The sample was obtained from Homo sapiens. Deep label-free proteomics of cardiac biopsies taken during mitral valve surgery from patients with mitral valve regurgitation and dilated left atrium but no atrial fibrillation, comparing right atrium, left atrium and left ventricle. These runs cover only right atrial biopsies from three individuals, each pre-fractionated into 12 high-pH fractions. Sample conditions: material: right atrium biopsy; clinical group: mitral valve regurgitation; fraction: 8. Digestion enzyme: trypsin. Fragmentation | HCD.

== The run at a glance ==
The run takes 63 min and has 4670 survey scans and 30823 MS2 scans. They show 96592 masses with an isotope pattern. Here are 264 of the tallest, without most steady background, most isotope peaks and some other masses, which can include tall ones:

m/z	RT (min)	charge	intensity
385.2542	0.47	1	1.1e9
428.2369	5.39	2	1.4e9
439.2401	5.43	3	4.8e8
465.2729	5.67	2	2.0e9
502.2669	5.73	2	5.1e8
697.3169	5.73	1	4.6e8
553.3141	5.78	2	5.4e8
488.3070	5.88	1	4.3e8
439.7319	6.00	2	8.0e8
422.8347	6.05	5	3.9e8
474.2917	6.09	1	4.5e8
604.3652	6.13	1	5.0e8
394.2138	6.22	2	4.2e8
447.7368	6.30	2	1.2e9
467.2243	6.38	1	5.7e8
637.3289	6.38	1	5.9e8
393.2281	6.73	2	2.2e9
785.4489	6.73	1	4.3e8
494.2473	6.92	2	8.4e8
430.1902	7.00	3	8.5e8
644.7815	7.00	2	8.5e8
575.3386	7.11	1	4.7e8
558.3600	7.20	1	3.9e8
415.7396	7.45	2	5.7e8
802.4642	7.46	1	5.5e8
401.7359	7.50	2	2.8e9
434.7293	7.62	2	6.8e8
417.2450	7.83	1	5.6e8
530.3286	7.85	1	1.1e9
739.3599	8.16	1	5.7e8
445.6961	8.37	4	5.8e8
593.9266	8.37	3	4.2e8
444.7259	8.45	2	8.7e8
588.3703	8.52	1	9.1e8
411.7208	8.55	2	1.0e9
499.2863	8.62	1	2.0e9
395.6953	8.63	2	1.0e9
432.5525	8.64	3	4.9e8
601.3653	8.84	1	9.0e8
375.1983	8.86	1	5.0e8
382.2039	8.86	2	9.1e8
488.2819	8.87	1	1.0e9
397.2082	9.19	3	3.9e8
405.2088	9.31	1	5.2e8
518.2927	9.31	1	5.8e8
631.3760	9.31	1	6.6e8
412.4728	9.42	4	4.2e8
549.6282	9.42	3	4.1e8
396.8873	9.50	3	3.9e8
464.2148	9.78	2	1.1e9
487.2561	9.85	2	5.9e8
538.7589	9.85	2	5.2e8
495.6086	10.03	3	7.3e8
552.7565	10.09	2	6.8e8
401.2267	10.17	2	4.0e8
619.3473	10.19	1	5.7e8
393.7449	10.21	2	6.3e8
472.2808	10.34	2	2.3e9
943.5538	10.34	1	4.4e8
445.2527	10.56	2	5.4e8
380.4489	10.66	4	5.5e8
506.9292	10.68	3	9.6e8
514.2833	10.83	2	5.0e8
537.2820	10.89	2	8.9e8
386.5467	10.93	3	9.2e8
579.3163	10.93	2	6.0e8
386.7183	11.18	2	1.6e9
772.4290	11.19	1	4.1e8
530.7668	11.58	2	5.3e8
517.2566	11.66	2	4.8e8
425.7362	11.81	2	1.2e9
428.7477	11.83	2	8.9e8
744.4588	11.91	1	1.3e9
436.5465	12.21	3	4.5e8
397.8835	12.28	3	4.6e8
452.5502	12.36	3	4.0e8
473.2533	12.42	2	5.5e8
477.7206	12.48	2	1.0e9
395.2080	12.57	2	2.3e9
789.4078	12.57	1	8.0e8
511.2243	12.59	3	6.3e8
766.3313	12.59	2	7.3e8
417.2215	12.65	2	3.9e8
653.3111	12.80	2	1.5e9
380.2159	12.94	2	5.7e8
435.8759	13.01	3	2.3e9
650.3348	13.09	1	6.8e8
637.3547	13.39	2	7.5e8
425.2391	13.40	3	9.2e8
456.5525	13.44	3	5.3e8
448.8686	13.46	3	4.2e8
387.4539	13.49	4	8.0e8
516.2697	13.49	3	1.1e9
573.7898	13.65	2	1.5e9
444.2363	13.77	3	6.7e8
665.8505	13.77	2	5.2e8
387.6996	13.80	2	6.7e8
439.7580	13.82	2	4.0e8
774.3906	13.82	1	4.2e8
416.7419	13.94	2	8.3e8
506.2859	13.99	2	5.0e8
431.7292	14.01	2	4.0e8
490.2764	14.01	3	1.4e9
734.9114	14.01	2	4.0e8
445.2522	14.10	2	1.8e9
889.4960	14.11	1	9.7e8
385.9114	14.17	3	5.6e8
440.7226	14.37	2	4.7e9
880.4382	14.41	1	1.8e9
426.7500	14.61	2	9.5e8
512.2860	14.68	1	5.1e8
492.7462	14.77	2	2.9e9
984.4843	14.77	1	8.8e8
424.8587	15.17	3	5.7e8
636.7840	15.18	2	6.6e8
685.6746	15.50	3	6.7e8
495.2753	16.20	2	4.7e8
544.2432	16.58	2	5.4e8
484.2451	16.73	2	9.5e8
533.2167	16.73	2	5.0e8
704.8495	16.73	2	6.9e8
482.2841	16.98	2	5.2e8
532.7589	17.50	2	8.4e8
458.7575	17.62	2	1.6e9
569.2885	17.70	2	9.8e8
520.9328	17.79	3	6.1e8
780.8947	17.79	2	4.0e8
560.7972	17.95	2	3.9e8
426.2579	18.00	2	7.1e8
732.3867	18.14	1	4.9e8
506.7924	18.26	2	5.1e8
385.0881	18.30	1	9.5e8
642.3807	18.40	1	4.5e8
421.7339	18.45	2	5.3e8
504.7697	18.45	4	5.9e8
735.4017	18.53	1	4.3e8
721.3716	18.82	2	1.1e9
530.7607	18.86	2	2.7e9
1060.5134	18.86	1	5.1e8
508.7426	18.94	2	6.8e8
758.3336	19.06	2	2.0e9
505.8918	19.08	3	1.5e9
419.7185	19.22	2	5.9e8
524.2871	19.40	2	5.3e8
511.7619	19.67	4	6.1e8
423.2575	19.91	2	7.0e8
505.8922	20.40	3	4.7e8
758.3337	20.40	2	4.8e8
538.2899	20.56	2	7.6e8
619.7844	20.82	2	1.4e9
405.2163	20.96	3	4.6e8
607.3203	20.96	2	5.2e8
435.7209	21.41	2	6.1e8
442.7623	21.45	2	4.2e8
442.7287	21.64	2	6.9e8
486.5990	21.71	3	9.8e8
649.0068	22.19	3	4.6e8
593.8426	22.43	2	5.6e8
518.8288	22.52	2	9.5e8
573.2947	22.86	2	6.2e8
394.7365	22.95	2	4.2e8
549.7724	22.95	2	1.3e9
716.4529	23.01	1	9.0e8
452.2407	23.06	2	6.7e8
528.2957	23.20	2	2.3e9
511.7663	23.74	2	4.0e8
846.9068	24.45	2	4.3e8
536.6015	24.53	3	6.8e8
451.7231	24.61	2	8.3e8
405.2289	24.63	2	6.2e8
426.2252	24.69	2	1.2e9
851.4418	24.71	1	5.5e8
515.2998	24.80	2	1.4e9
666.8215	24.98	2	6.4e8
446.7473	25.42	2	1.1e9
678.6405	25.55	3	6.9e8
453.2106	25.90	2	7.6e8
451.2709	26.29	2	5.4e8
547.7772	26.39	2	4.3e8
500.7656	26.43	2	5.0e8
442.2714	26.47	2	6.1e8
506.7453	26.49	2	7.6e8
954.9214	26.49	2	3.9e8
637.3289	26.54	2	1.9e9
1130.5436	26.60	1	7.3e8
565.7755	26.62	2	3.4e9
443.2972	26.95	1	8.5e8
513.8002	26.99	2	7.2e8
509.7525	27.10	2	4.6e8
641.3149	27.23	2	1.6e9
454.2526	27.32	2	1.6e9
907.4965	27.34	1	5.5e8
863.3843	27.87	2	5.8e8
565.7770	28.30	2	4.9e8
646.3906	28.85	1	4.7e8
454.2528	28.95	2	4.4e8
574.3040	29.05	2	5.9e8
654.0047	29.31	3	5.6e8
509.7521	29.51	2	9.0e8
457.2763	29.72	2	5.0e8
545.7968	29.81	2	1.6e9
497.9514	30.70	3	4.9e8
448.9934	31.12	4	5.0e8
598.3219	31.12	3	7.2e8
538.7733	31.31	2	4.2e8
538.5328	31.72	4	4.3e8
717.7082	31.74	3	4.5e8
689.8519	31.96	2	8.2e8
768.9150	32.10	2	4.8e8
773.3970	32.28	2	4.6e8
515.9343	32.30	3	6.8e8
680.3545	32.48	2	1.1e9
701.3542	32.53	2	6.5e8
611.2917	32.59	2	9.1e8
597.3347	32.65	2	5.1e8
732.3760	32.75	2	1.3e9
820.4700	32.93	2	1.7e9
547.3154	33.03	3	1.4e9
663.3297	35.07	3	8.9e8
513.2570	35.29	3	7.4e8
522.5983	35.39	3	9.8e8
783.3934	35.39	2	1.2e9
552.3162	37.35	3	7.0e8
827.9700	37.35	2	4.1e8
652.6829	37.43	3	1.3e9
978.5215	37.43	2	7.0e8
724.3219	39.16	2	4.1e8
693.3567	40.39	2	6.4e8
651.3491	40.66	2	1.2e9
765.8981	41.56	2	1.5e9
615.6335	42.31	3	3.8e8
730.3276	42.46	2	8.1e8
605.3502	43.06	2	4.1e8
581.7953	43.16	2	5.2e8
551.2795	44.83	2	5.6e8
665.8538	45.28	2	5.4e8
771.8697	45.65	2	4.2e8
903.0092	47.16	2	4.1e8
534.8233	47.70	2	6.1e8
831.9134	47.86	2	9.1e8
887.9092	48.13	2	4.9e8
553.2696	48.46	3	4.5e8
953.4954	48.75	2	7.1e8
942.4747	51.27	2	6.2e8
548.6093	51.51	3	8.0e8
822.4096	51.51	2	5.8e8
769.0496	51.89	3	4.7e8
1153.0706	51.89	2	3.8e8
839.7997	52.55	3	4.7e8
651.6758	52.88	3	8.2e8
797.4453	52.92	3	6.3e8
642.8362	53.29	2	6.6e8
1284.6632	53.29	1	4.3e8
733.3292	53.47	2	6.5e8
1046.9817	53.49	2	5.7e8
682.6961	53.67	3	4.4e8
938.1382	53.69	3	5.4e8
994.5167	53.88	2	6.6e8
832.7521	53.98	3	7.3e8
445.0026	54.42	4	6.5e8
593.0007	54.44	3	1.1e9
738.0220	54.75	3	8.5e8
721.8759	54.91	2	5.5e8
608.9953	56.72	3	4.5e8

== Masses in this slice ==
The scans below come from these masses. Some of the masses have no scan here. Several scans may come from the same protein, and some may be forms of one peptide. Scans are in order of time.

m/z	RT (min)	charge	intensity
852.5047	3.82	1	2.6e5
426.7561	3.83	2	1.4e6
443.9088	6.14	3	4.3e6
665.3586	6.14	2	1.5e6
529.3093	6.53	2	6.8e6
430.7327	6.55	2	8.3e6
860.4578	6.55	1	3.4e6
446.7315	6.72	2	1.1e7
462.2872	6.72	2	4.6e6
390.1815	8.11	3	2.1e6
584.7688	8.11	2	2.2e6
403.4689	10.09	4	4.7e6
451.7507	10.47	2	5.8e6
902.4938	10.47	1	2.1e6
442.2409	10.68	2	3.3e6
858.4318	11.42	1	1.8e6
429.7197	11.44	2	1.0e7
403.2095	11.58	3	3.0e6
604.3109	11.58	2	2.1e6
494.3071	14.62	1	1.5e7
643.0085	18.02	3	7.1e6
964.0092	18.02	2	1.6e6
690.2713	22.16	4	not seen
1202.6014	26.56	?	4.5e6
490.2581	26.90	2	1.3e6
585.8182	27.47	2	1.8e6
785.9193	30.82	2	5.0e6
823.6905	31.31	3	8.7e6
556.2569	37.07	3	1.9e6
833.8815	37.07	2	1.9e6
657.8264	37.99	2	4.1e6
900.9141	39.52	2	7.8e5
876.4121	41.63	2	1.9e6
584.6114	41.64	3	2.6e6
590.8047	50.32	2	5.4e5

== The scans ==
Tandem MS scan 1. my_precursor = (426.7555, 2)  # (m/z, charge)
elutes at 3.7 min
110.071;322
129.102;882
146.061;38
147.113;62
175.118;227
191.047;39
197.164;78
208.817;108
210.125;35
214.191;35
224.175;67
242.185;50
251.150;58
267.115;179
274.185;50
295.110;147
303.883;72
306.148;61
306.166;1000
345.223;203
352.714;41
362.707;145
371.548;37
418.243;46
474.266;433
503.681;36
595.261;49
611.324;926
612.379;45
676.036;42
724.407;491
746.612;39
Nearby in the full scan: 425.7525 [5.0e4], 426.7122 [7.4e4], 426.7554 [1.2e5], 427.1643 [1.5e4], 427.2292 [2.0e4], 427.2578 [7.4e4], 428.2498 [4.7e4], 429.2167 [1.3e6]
Annotated peaks: 110.071: imm. H, 175.118: y1, 214.191: a2, 224.175: b2-H2O, 242.185: b2, 251.150: int LH, 274.185: y2, 306.166: y5++, 345.223: y3, 362.707: y6++, 418.243: precursor-NH3++, 474.266: y4, 611.324: y5, 724.407: y6
Sequence: KLHEAVR
Estimated confidence: near certain
Other candidates: none

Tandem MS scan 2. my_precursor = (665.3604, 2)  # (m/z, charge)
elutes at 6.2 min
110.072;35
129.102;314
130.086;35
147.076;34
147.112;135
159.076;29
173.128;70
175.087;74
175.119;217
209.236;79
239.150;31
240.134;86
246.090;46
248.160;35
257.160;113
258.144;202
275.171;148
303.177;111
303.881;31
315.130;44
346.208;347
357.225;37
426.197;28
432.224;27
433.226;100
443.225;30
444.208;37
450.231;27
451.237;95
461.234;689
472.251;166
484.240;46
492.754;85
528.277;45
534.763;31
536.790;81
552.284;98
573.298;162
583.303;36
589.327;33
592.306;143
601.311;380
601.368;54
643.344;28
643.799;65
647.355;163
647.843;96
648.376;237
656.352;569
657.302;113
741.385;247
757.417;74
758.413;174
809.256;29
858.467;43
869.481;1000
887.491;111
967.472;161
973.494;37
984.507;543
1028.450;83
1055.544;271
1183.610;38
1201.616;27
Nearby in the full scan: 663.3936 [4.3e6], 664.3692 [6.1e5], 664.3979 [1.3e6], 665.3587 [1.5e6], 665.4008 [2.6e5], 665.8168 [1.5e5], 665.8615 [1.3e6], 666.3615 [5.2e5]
Annotated peaks: 129.102: y1-H2O, 130.086: y1-NH3, 147.112: y1, 173.128: a2, 257.160: y2-H2O, 258.144: y2-NH3, 275.171: y2, 315.130: int N(+0.98)AQ, 346.208: y3, 357.225: b3, 443.225: y4-H2O, 444.208: y4-NH3, 461.234: y4, 472.251: b4, 484.240: b9-NH3++, 492.754: b9++, 528.277: b10++, 573.298: b5, 583.303: b11-H2O++, 589.327: y5, 592.306: b11++, 643.344: y6-NH3, 656.352: precursor-H2O++, 741.385: b7, 757.417: y7, 858.467: y8, 869.481: b8, 973.494: y9, 984.507: b9, 1055.544: b10, 1183.610: b11
Sequence: SIRDTPAKN(+0.98)AQK
Estimated confidence: near certain
Other candidates: none

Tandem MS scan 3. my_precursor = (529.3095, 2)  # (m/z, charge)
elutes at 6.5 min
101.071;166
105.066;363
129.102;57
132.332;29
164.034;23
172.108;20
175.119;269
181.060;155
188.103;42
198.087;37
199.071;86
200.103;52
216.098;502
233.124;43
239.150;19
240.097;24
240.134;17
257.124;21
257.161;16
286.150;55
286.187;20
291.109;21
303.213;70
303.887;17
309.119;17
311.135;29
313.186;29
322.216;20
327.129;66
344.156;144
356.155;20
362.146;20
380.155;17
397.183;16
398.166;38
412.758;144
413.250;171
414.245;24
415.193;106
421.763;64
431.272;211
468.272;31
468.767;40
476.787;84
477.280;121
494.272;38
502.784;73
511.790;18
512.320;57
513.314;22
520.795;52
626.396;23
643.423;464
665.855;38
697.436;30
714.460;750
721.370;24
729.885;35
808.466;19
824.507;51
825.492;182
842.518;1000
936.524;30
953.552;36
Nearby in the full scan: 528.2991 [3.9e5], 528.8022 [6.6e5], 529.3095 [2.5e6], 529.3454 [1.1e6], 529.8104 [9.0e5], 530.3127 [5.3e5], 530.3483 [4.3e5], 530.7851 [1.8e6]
Annotated peaks: 101.071: imm. Q, 172.108: int QA-CO, 175.119: y1, 188.103: a2, 198.087: b2-H2O, 199.071: b2-NH3, 200.103: int QA, 216.098: b2, 257.124: int QQ, 257.161: y4-NH3++, 286.187: y2-NH3, 303.213: y2, 313.186: int QAL, 322.216: y5++, 327.129: b3-NH3, 344.156: b3, 397.183: b4-H2O, 398.166: b4-NH3, 413.250: y7-NH3++, 414.245: y3-NH3, 415.193: b4, 421.763: y7++, 431.272: y3, 477.280: y8-NH3++, 513.314: y4-NH3, 520.795: precursor-NH3++, 626.396: y5-NH3, 643.423: y5, 697.436: y6-NH3, 714.460: y6, 825.492: y7-NH3, 842.518: y7, 953.552: y8-NH3
Sequence: SQQALVQKR
Estimated confidence: near certain
Other candidates: none

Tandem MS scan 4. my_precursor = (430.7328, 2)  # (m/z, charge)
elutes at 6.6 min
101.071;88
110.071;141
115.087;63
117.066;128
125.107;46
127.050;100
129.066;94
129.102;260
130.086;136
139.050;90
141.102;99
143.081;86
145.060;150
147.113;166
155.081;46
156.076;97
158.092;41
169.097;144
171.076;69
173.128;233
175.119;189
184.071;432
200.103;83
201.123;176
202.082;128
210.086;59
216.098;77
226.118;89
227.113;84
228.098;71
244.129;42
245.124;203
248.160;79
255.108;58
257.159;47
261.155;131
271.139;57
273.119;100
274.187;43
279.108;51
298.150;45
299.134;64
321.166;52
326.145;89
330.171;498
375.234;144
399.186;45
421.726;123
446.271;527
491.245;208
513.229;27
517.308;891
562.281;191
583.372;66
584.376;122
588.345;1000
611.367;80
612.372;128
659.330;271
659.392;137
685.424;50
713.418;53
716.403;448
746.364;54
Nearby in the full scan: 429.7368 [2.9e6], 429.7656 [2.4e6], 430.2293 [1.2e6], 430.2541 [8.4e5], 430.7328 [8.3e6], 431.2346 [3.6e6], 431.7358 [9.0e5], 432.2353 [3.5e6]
Annotated peaks: 101.071: int GA-CO, 115.087: int AA-CO, 117.066: a2, 127.050: b2-H2O, 129.066: int GA, 143.081: int AA, 145.060: b2, 158.092: y1-NH3, 173.128: int TV-CO, 175.119: y1, 184.071: b3-H2O, 200.103: int GAA, 201.123: int TV, 202.082: b3, 216.098: int SGA, 226.118: int AAT-H2O, 244.129: int AAT, 245.124: a4, 255.108: b4-H2O, 257.159: y2-NH3, 271.139: int GAAA, 273.119: b4, 274.187: y2, 326.145: b5-H2O, 375.234: y3, 421.726: precursor-H2O++, 446.271: y4, 517.308: y5, 588.345: y6, 716.403: y8
Sequence: GSGAAAATVR
Estimated confidence: near certain
Other candidates: none

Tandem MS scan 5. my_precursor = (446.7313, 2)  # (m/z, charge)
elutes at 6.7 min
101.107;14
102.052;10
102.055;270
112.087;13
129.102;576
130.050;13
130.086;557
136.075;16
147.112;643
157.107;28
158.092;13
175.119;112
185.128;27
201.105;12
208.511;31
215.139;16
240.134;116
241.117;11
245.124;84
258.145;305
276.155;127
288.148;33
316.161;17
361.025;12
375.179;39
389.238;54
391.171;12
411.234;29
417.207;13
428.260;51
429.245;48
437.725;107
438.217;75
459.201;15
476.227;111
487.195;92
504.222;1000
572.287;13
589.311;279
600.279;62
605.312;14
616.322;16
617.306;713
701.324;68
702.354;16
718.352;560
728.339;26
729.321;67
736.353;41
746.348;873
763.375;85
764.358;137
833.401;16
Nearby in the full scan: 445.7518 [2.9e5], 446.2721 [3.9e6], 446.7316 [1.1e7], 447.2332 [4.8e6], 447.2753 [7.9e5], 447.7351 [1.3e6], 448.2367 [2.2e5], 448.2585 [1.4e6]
Annotated peaks: 101.107: imm. K, 102.055: imm. E, 112.087: imm. R-NH3, 129.102: y1-H2O, 130.086: y1-NH3, 147.112: y1, 258.145: y2-H2O, 276.155: y2, 288.148: b2, 375.179: b3, 389.238: y3, 437.725: precursor-H2O++, 438.217: precursor-NH3++, 476.227: a4, 487.195: b4-NH3, 504.222: b4, 589.311: a5, 600.279: b5-NH3, 605.312: y5, 617.306: b5, 718.352: a6, 728.339: b6-H2O, 729.321: b6-NH3, 736.353: y6, 746.348: b6
Sequence: RMSELEK
Estimated confidence: near certain
Other candidates: none

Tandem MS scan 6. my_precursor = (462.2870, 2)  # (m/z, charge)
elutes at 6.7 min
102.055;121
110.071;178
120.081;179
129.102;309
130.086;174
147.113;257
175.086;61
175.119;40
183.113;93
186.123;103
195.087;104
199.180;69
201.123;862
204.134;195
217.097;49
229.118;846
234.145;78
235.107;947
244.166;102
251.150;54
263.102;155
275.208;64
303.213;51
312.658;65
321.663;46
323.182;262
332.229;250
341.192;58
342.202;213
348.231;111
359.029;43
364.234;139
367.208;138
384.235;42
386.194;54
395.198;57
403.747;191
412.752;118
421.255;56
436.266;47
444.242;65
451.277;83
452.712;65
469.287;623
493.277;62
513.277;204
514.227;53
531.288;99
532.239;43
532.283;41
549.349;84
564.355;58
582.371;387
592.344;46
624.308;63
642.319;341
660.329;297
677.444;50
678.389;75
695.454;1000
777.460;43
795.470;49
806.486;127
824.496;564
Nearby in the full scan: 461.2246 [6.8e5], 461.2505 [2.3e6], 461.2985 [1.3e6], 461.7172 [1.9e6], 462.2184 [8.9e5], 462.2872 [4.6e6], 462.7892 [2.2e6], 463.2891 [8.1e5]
Annotated peaks: 102.055: imm. E, 110.071: imm. H, 129.102: y1-H2O, 130.086: y1-NH3, 147.113: y1, 186.123: int GK, 195.087: int HG, 201.123: a2, 229.118: b2, 251.150: int IH, 275.208: y2, 323.182: int HGK, 332.229: y3, 342.202: b3, 348.231: y6++, 364.234: int LIH, 403.747: y7-H2O++, 412.752: y7++, 421.255: int LIHG, 436.266: int IHGK, 451.277: y4-H2O, 469.287: y4, 493.277: int ELIH, 582.371: y5, 592.344: b5, 695.454: y6, 777.460: b7, 806.486: y7-H2O, 824.496: y7
Sequence: VELIHGKK
Estimated confidence: near certain
Other candidates: none

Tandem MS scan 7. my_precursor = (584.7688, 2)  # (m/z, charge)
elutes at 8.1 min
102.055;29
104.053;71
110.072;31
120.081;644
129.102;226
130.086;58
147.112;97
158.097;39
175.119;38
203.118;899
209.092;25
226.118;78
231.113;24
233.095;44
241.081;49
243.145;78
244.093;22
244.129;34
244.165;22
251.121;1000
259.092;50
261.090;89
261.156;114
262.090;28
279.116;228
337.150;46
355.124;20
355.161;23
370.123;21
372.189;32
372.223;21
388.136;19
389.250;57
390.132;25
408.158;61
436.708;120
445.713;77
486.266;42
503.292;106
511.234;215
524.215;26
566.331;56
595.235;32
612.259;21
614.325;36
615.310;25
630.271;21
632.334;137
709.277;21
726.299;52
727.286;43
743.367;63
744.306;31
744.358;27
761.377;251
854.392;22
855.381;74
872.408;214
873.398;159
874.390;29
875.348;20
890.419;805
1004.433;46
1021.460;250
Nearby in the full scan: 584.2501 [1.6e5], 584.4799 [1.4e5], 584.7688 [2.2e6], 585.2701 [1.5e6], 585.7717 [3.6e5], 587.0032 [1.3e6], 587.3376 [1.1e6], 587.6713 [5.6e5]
Annotated peaks: 102.055: imm. E, 104.053: imm. M, 120.081: imm. F, 129.102: y1-H2O, 130.086: y1-NH3, 147.112: y1, 233.095: int ME-CO, 241.081: int EE-H2O, 243.145: y2-H2O, 244.093: int EN, 244.129: y2-NH3, 251.121: a2, 259.092: int EE, 261.090: int ME, 261.156: y2, 279.116: b2, 370.123: int EEE-H2O, 372.189: y6-H2O++, 372.223: y3-NH3, 388.136: int EEE, 389.250: y3, 390.132: int MEE, 408.158: b3, 436.708: y7-H2O++, 445.713: y7++, 486.266: y4-NH3, 503.292: y4, 511.234: y8++, 614.325: y5-H2O, 615.310: y5-NH3, 632.334: y5, 743.367: y6-H2O, 761.377: y6, 872.408: y7-H2O, 873.398: y7-NH3, 890.419: y7, 1021.460: y8
Sequence: FMEEENKNK
Estimated confidence: near certain
Other candidates: none

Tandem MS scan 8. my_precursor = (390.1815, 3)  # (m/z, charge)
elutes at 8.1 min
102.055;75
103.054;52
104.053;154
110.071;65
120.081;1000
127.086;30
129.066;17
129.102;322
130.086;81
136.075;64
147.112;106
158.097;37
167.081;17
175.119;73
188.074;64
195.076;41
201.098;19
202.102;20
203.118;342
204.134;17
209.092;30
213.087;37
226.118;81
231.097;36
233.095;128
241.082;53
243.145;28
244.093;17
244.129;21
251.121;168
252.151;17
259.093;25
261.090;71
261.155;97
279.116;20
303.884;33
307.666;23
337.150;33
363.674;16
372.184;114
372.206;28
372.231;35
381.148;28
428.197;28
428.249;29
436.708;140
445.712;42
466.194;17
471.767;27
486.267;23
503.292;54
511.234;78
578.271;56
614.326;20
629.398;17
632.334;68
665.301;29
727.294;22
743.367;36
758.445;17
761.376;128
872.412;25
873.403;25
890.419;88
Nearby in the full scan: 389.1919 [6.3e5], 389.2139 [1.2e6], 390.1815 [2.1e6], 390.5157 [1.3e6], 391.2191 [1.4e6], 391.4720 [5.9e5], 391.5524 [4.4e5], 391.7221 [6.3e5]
Same neutral mass as scan 7, at another charge and at about the same time. The peaks in common include that scan's y1, y2, y4, y5, y6, y7, y7++ and y8++.
Annotated peaks: 102.055: imm. E, 104.053: imm. M, 120.081: imm. F, 129.102: y1-H2O, 130.086: y1-NH3, 147.112: y1, 231.097: int EE-CO, 233.095: int ME-CO, 241.082: int EE-H2O, 243.145: y2-H2O, 244.093: int EN, 244.129: y2-NH3, 251.121: a2, 252.151: y4++, 259.093: int EE, 261.090: int ME, 261.155: y2, 279.116: b2, 307.666: y5-H2O++, 372.184: y6-H2O++, 436.708: y7-H2O++, 445.712: y7++, 486.267: y4-NH3, 503.292: y4, 511.234: y8++, 614.326: y5-H2O, 632.334: y5, 743.367: y6-H2O, 761.376: y6, 872.412: y7-H2O, 890.419: y7
Sequence: FMEEENKNK
Estimated confidence: near certain
Other candidates: none

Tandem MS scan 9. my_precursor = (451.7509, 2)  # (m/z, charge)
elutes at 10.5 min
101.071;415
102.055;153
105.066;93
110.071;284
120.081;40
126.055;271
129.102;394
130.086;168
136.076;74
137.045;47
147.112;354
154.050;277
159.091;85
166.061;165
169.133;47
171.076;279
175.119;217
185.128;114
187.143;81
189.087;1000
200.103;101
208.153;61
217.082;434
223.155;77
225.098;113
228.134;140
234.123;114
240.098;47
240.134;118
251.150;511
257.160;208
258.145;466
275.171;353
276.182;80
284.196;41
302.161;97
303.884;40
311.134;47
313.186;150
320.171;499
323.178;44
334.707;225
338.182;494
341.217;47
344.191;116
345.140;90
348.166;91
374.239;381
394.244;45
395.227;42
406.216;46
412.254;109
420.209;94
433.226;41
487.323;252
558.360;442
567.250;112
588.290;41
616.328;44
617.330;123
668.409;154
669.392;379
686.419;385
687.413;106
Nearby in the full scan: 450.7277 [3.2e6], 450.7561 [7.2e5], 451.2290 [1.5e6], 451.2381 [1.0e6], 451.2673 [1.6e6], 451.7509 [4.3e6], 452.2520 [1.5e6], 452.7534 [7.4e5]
Annotated peaks: 101.071: imm. Q, 129.102: y1-H2O, 130.086: y1-NH3, 147.112: y1, 189.087: a2, 217.082: b2, 257.160: y2-H2O, 258.145: y2-NH3, 275.171: y2, 284.196: int ALV, 313.186: int QAL, 341.217: int LVQ, 345.140: b3, 374.239: y3, 412.254: int QALV, 487.323: y4, 558.360: y5, 669.392: y6-NH3, 686.419: y6
Sequence: SQ(+0.98)QALVQK
Estimated confidence: near certain
Other candidates: none

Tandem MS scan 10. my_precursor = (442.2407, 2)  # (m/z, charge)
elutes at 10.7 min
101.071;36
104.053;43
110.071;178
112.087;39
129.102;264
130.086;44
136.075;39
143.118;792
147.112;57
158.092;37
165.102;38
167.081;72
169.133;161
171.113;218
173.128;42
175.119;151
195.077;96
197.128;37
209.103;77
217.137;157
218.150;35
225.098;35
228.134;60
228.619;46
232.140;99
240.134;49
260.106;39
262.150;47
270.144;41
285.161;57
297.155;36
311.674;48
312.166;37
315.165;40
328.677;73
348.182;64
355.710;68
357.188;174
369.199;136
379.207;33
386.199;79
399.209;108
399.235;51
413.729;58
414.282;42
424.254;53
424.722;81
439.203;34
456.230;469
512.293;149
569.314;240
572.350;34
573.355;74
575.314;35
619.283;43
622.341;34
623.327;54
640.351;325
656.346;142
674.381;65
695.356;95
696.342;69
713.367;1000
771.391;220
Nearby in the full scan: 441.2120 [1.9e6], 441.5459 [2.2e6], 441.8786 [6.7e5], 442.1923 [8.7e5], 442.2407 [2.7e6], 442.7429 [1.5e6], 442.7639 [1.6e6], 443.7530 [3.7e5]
Annotated peaks: 110.071: imm. H, 112.087: imm. R-NH3, 143.118: a2, 158.092: y1-NH3, 171.113: b2, 175.119: y1, 225.098: int SH, 228.134: b3, 228.619: y4++, 232.140: y2, 285.161: y5++, 297.155: b4-H2O, 315.165: b4, 328.677: y6++, 348.182: y7-H2O++, 357.188: y7++, 369.199: y3, 413.729: y8++, 439.203: y4-NH3, 456.230: y4, 569.314: y5, 656.346: y6, 695.356: y7-H2O, 696.342: y7-NH3, 713.367: y7
Sequence: GLGSLSHGR
Estimated confidence: near certain
Other candidates: none

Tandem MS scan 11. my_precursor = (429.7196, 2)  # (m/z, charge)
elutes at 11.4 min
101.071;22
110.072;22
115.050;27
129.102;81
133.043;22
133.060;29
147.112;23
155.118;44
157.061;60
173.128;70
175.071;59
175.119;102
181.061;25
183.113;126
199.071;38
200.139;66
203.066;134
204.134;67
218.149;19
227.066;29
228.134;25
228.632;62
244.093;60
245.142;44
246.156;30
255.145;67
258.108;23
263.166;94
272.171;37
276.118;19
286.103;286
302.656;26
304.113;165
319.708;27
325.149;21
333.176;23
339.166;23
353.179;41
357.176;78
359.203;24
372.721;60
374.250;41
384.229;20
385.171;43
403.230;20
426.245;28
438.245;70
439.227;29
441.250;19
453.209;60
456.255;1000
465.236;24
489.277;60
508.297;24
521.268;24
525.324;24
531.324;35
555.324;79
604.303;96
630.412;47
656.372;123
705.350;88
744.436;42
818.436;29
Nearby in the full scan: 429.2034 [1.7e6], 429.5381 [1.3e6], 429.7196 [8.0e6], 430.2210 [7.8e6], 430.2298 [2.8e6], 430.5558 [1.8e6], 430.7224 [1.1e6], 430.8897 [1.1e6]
Annotated peaks: 175.071: a2, 175.119: y1, 203.066: b2, 228.632: y4++, 255.145: y2-NH3, 272.171: y2, 276.118: a3, 286.103: b3-H2O, 304.113: b3, 359.203: y3, 385.171: b4-H2O, 438.245: y4-H2O, 439.227: y4-NH3, 456.255: y4, 555.324: y5, 656.372: y6
Sequence: SDTVPSPR
Estimated confidence: near certain
Other candidates: none

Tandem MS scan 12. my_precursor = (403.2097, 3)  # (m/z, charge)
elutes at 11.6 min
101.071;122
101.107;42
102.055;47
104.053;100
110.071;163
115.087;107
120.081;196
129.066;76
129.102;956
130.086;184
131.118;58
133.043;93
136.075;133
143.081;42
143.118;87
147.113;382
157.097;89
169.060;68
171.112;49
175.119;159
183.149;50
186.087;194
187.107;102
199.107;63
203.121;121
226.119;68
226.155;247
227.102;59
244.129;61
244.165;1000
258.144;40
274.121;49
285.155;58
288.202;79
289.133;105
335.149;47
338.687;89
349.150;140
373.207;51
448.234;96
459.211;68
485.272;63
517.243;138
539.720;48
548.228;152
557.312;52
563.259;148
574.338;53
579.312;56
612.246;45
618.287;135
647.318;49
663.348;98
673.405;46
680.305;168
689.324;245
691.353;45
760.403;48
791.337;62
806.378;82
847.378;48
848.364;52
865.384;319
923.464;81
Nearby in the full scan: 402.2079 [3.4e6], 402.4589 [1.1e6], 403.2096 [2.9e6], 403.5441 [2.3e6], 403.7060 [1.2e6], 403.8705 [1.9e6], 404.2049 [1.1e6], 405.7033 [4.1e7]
Annotated peaks: 101.071: imm. Q, 101.107: imm. K, 129.102: a2, 130.086: y1-NH3, 133.043: imm. C(cam), 136.075: imm. Y, 147.113: y1, 157.097: b2, 226.155: y2-H2O, 244.165: y2, 285.155: b3, 349.150: int GQY, 517.243: int IC(+57.02)KD, 647.318: y5, 760.403: y6, 923.464: y7
Sequence: VGQYIC(+57.02)KDPK
Estimated confidence: near certain
Other candidates: none

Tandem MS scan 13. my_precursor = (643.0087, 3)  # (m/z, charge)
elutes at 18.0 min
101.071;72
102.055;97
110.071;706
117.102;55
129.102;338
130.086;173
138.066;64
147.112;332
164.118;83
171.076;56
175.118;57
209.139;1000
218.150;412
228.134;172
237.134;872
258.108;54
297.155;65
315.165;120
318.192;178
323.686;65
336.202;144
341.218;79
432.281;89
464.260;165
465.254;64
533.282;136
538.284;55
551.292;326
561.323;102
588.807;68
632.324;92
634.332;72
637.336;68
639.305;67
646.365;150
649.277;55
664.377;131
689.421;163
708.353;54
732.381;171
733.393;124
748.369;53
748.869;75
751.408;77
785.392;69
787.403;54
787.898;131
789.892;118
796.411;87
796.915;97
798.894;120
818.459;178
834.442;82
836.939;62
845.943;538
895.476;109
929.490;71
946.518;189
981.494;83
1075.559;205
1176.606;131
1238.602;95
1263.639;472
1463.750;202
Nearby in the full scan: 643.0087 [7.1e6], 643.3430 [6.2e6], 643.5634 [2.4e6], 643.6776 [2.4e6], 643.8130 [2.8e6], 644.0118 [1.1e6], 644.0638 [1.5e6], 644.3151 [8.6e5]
Annotated peaks: 101.071: imm. Q, 102.055: imm. E, 110.071: imm. H, 129.102: y1-H2O, 130.086: y1-NH3, 147.112: y1, 209.139: a2, 218.150: y2, 228.134: int VQ, 237.134: b2, 258.108: int Q(+0.98)Q, 297.155: int VQS-H2O, 315.165: int VQS, 318.192: b3-H2O, 323.686: b6-H2O++, 336.202: b3, 432.281: y4, 464.260: b4, 465.254: y8-NH3++, 533.282: b5-H2O, 538.284: y9++, 551.292: b5, 561.323: y5, 588.807: y10++, 632.324: y11++, 637.336: precursor-NH3+++, 646.365: b6-H2O, 664.377: b6, 689.421: y6, 732.381: y13++, 733.393: b7-H2O, 748.369: b13++, 748.869: b13++ M+1, 751.408: b7, 787.403: y14-H2O++, 787.898: y14-NH3++, 789.892: b14-H2O++, 796.411: y14++, 796.915: y14++ M+1, 798.894: b14++, 818.459: y7, 834.442: b8-H2O, 836.939: y15-H2O++, 845.943: y15++, 895.476: y16++, 929.490: y8-NH3, 946.518: y8, 981.494: b9, 1075.559: y9, 1176.606: y10, 1238.602: b11, 1263.639: y11, 1463.750: y13
Sequence: HVVQSISTQ(+0.98)QEKETIAK
Estimated confidence: near certain
Other candidates: none

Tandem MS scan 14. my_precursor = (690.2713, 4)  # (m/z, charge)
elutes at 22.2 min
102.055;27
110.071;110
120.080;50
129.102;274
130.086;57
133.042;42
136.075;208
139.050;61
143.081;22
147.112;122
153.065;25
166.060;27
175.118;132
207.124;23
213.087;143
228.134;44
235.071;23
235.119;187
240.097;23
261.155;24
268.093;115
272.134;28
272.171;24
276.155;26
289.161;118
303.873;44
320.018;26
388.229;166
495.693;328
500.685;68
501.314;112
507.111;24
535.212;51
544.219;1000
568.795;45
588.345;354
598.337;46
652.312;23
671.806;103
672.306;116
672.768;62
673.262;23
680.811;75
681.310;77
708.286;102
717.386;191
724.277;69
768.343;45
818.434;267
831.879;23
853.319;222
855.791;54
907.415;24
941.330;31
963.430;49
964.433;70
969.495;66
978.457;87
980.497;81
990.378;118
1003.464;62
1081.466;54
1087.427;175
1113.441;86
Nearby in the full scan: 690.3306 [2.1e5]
Annotated peaks: none
Sequence: no confident match

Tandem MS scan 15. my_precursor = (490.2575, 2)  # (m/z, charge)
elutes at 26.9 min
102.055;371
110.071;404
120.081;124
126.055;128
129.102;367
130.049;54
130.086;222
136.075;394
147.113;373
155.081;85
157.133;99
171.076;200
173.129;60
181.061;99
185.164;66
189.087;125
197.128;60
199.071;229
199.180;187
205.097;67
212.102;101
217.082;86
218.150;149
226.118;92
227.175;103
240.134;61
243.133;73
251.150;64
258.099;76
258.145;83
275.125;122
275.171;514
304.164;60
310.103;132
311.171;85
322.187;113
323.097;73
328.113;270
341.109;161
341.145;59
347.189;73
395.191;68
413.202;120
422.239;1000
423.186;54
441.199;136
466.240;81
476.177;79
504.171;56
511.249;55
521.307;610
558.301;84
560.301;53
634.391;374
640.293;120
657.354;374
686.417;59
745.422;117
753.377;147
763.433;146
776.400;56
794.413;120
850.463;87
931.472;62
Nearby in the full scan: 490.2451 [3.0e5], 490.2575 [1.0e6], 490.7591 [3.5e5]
Annotated peaks: 102.055: a1, 120.081: imm. F, 129.102: y1-H2O, 130.086: y1-NH3, 147.113: y1, 189.087: a2, 199.071: b2-H2O, 205.097: int FG, 217.082: b2, 218.150: y2, 243.133: int EL, 258.145: y3-NH3, 275.171: y3, 304.164: int VFG, 328.113: b3-H2O, 422.239: y4, 441.199: b4-H2O, 521.307: y5, 634.391: y6, 745.422: y7-H2O, 763.433: y7, 850.463: y8
Sequence: ESELVFGAK
Estimated confidence: near certain
Other candidates: none

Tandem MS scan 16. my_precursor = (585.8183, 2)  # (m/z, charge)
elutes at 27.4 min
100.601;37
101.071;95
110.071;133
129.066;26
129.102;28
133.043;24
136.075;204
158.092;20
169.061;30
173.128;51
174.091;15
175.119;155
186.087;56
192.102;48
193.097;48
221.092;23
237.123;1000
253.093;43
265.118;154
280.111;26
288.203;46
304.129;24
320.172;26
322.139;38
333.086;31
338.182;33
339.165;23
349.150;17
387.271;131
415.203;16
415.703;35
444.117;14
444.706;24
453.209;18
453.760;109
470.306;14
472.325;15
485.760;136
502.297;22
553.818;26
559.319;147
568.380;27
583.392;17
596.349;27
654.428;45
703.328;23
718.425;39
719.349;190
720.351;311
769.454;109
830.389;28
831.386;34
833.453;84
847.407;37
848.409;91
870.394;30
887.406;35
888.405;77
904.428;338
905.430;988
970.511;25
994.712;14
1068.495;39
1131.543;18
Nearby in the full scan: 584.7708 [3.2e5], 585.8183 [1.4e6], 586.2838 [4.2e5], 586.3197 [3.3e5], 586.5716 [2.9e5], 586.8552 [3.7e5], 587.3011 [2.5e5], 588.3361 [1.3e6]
Annotated peaks: 110.071: imm. H, 158.092: y1-NH3, 173.128: a2, 175.119: y1, 320.172: b3-H2O, 338.182: b3, 387.271: y3, 453.209: b4, 453.760: y8-CH4SO++, 470.306: y4-CH4SO, 485.760: y8++, 553.818: precursor-CH4SO++, 583.392: y5-CH4SO, 654.428: y6-CH4SO, 718.425: y6, 769.454: y7-CH4SO, 833.453: y7, 970.511: y8
Sequence: SLHDAIM(+15.99)IVR
Estimated confidence: very likely
Other candidates: none

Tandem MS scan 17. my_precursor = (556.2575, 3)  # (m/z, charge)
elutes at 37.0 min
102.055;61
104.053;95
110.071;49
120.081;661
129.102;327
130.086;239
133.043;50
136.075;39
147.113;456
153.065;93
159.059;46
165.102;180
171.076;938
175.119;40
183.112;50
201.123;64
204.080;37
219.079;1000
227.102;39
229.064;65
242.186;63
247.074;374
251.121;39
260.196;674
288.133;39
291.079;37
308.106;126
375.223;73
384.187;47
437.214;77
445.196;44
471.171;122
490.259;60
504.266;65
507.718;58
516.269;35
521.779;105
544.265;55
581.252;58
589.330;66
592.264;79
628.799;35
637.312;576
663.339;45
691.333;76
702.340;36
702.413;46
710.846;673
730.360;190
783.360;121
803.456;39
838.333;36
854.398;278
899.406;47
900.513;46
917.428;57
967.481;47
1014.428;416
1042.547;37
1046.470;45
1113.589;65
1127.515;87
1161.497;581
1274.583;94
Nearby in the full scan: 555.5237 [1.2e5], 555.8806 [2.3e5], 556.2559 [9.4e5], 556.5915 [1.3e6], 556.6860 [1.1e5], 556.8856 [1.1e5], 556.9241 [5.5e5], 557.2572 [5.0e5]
Annotated peaks: 102.055: imm. E, 104.053: imm. M, 120.081: imm. F, 129.102: y1-H2O, 130.086: y1-NH3, 133.043: imm. C(cam), 147.113: y1, 219.079: a2, 227.102: int PE, 229.064: b2-H2O, 242.186: y2-H2O, 247.074: b2, 260.196: y2, 308.106: int FC(+57.02), 375.223: y3, 445.196: int C(+57.02)AGR, 471.171: int PEED, 504.266: y4, 521.779: y9++, 628.799: y11-NH3++, 637.312: y11++, 702.340: y12-NH3++, 710.846: y12++, 730.360: y6, 838.333: b7, 1042.547: y9, 1113.589: y10
Sequence: DMFC(+57.02)AGRVPEEDLK
Estimated confidence: near certain
Other candidates: none

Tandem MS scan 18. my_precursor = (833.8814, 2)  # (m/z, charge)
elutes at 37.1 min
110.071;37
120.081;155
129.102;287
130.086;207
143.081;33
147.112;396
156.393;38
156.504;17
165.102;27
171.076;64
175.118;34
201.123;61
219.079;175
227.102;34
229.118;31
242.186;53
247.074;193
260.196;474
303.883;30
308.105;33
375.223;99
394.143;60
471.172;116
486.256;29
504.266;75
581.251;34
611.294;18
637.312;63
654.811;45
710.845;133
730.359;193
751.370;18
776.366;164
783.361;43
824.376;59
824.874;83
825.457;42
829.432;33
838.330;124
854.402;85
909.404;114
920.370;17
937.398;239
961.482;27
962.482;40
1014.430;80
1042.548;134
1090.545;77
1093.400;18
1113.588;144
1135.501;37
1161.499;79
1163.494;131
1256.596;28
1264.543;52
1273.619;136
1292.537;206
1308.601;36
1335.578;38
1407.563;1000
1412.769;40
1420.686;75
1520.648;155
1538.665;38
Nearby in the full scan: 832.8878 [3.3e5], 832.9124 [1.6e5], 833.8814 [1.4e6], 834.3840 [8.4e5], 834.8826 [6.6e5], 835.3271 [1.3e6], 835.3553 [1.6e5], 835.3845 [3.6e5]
Same neutral mass as scan 17, at another charge and at about the same time. Shared peaks include that scan's y2, y3, y4, y6, y9, y10, y11++ and y12++.
Annotated peaks: 120.081: imm. F, 129.102: y1-H2O, 130.086: y1-NH3, 147.112: y1, 201.123: int DL-CO, 219.079: a2, 227.102: int PE, 229.118: int DL, 242.186: y2-H2O, 247.074: b2, 260.196: y2, 308.105: int FC(+57.02), 375.223: y3, 394.143: b3, 471.172: int PEED, 486.256: y4-H2O, 504.266: y4, 637.312: y11++, 710.845: y12++, 730.359: y6, 776.366: y13++, 824.874: precursor-H2O++, 829.432: y7, 838.330: b7, 909.404: a8, 920.370: b8-NH3, 937.398: b8, 1042.548: y9, 1113.588: y10, 1135.501: a10, 1163.494: b10, 1256.596: y11-NH3, 1264.543: a11, 1273.619: y11, 1292.537: b11, 1407.563: b12, 1420.686: y12, 1520.648: b13
Sequence: DMFC(+57.02)AGRVPEEDLK
Estimated confidence: near certain
Other candidates: none

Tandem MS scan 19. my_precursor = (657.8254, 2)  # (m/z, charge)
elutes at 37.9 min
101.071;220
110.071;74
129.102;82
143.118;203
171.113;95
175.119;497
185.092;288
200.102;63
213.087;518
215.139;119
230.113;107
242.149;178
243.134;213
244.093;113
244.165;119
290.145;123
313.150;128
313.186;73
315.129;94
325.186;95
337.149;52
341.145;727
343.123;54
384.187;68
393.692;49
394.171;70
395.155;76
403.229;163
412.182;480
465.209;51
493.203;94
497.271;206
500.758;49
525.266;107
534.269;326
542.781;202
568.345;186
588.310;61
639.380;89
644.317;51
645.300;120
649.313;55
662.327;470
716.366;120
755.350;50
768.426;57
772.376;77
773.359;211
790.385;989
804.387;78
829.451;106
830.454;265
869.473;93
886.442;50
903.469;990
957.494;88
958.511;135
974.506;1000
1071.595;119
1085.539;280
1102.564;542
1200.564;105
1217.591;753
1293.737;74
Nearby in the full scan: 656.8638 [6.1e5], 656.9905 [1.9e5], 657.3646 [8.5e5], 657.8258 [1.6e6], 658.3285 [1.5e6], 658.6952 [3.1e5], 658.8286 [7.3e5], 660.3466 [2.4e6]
Annotated peaks: 101.071: imm. Q, 175.119: y1, 185.092: a2, 200.102: int QA, 213.087: b2, 242.149: int LQ, 244.093: int DQ, 290.145: y2, 313.150: a3, 313.186: int QAL, 315.129: int DQA, 341.145: b3, 384.187: a4, 394.171: b4-H2O, 395.155: b4-NH3, 403.229: y3, 412.182: b4, 497.271: a5, 525.266: b5, 534.269: y4, 542.781: y9-H2O++, 644.317: y5-H2O, 645.300: y5-NH3, 649.313: precursor-NH3++, 662.327: y5, 772.376: y6-H2O, 773.359: y6-NH3, 790.385: y6, 886.442: y7-NH3, 903.469: y7, 974.506: y8, 1085.539: y9-NH3, 1102.564: y9, 1200.564: y10-NH3, 1217.591: y10
Sequence: PDQALQQMLDR
Estimated confidence: near certain
Other candidates: none

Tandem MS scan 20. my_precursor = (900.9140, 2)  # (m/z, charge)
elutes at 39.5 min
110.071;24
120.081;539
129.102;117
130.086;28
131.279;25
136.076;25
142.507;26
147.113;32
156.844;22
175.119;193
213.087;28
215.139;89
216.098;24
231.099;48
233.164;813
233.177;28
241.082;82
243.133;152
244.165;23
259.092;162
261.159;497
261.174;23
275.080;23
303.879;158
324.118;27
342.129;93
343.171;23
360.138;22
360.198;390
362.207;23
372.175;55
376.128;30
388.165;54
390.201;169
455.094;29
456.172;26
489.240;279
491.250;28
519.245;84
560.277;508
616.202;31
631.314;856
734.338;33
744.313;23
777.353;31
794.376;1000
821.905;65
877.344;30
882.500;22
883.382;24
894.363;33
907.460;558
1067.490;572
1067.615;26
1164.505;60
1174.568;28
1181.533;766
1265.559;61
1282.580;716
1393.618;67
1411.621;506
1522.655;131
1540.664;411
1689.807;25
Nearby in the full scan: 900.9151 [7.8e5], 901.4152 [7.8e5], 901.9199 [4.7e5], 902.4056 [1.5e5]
Annotated peaks: 120.081: imm. F, 136.076: imm. Y, 175.119: y1, 213.087: int ET-H2O, 215.139: int LE-CO, 216.098: int TN, 231.099: int ET, 233.164: a2, 241.082: int EE-H2O, 243.133: int LE, 259.092: int EE, 261.159: b2, 275.080: int NC(+57.02), 342.129: int EET-H2O, 343.171: y3-NH3, 360.138: int EET, 360.198: y3, 362.207: a3, 372.175: int LEE, 376.128: int TNC(+57.02), 388.165: int NC(+57.02)L, 390.201: b3, 489.240: y4, 491.250: a4, 519.245: b4, 560.277: y5, 631.314: y6, 734.338: b6, 777.353: y7-NH3, 794.376: y7, 877.344: b7-NH3, 894.363: b7, 907.460: y8, 1067.490: y9, 1164.505: y10-NH3, 1181.533: y10, 1265.559: y11-NH3, 1282.580: y11, 1393.618: y12-H2O, 1411.621: y12, 1522.655: y13-H2O, 1540.664: y13
Sequence: FLEETNC(+57.02)LYAAEGQR
Estimated confidence: near certain
Other candidates: none

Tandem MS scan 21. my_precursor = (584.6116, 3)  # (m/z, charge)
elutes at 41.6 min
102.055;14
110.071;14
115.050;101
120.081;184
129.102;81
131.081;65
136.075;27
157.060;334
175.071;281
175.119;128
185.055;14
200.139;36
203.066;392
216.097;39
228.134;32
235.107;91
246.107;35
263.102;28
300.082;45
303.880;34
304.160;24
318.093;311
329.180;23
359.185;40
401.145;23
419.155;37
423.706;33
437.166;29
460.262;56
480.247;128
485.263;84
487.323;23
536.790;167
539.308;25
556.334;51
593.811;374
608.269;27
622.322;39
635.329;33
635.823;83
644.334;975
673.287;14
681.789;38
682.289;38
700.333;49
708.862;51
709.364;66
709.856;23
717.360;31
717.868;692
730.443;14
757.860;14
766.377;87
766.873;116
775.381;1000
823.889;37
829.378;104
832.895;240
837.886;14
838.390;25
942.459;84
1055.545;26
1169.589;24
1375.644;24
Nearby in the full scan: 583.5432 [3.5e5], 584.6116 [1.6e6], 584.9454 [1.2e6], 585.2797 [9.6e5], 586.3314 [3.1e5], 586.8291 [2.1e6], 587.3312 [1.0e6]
Annotated peaks: 102.055: imm. E, 120.081: imm. F, 175.071: a2, 175.119: y1, 185.055: b2-H2O, 200.139: int NL-CO, 203.066: b2, 216.097: int TN, 228.134: int NL, 235.107: int DF-CO, 263.102: int DF, 300.082: b3-H2O, 304.160: y2, 318.093: b3, 329.180: int TNL, 359.185: y5++, 423.706: y6++, 460.262: y3, 480.247: y7++, 536.790: y8++, 593.811: y9++, 635.329: y10-H2O++, 635.823: y10-NH3++, 644.334: y10++, 700.333: y5-NH3, 708.862: y11-H2O++, 709.364: y11-H2O++ M+1, 717.360: y5, 717.868: y11++, 766.377: y12-H2O++, 766.873: y12-NH3++, 775.381: y12++, 823.889: y13-H2O++, 829.378: y6-NH3, 832.895: y13++, 942.459: y7-NH3, 1055.545: y8-NH3, 1169.589: y9-NH3
Sequence: SDDFTNLLEQERER
Estimated confidence: near certain
Other candidates: none

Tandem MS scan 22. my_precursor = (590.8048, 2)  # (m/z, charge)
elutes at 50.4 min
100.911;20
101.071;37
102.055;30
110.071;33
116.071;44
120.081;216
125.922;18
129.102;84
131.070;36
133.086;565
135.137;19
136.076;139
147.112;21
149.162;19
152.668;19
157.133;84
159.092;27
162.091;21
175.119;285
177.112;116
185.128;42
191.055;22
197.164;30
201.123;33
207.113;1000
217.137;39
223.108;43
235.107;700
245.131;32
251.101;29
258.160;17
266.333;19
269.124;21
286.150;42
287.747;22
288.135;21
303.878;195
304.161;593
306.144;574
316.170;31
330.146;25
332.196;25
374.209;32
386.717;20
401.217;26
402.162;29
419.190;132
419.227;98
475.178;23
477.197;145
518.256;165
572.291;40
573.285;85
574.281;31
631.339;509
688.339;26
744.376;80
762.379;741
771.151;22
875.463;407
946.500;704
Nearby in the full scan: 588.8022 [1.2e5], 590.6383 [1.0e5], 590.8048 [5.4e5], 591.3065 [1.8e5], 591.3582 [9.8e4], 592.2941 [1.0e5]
Annotated peaks: 102.055: imm. E, 120.081: imm. F, 157.133: int AL-CO, 175.119: y1, 185.128: int AL, 207.113: a2, 217.137: int LM-CO, 235.107: b2, 245.131: int LM, 286.150: y2-H2O, 288.135: b3-H2O, 304.161: y2, 306.144: b3, 316.170: y5++, 332.196: int FAL, 401.217: b4-H2O, 402.162: y3-NH3, 419.190: y3, 419.227: b4, 518.256: y4, 631.339: y5, 744.376: y6-H2O, 762.379: y6, 875.463: y7, 946.500: y8
Sequence: SFALMLVDER
Estimated confidence: near certain
Other candidates: none

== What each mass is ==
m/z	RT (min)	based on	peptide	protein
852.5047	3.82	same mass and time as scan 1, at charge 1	KLHEAVR	CUL4A
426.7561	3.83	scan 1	KLHEAVR	CUL4A
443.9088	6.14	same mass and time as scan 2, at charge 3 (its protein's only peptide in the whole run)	SIRDTPAKN(+0.98)AQK	NPM1 (rests on one peptide)
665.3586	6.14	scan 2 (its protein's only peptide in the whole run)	SIRDTPAKN(+0.98)AQK	NPM1 (rests on one peptide)
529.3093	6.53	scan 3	SQQALVQKR	ATP5PB
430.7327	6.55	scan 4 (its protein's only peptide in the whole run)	GSGAAAATVR	COG5 (rests on one peptide)
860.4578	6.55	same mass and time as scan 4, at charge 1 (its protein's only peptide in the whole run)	GSGAAAATVR	COG5 (rests on one peptide)
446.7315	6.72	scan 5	RMSELEK	FILIP1
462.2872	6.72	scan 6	VELIHGKK	CKAP5
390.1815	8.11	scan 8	FMEEENKNK	FILIP1
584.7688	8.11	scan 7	FMEEENKNK	FILIP1
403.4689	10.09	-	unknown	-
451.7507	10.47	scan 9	SQ(+0.98)QALVQK	ATP5PB
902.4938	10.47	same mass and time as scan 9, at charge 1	SQ(+0.98)QALVQK	ATP5PB
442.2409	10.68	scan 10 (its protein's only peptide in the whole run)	GLGSLSHGR	SASH1 (rests on one peptide)
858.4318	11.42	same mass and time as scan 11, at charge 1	SDTVPSPR	FN1
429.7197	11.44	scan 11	SDTVPSPR	FN1
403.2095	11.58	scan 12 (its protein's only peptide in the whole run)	VGQYIC(+57.02)KDPK	TM2D1 (rests on one peptide)
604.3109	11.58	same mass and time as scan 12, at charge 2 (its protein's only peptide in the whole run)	VGQYIC(+57.02)KDPK	TM2D1 (rests on one peptide)
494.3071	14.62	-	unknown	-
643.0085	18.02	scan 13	HVVQSISTQ(+0.98)QEKETIAK	ATP5PB
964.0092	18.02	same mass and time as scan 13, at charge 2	HVVQSISTQ(+0.98)QEKETIAK	ATP5PB
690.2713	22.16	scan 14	unknown	-
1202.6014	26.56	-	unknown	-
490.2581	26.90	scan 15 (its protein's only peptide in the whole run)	ESELVFGAK	NOS3 (rests on one peptide)
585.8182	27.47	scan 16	SLHDAIM(+15.99)IVR	CCT7
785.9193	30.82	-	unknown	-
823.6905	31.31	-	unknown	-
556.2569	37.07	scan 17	DMFC(+57.02)AGRVPEEDLK	CCT7
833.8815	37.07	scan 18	DMFC(+57.02)AGRVPEEDLK	CCT7
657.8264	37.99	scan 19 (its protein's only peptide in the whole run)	PDQALQQMLDR	MARCHF5 (rests on one peptide)
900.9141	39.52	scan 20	FLEETNC(+57.02)LYAAEGQR	CUL4A
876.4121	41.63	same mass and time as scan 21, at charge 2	SDDFTNLLEQERER	FILIP1
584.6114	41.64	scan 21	SDDFTNLLEQERER	FILIP1
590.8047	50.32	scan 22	SFALMLVDER	FILIP1

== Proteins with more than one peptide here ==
- Scans 1 and 20: 2 peptides of Cullin-4A (CUL4A, Q13619). These scans cover residues 65-71 and 235-249 of its 759 residues.
- Scans 3, 9 and 13: 3 peptides of ATP synthase peripheral stalk subunit b, mitochondrial (ATP5PB, P24539). These scans cover residues 155-163 and 222-238 of its 256 residues.
- Scans 5, 7, 8, 21 and 22: 4 peptides of Filamin-A-interacting protein 1 (FILIP1, Q7Z7B0). These scans cover residues 197-210, 245-254, 431-437 and 755-763 of its 1213 residues.
- Scans 16, 17 and 18: 2 peptides of T-complex protein 1 subunit eta (CCT7, Q99832). These scans cover residues 307-320 and 388-397 of its 543 residues.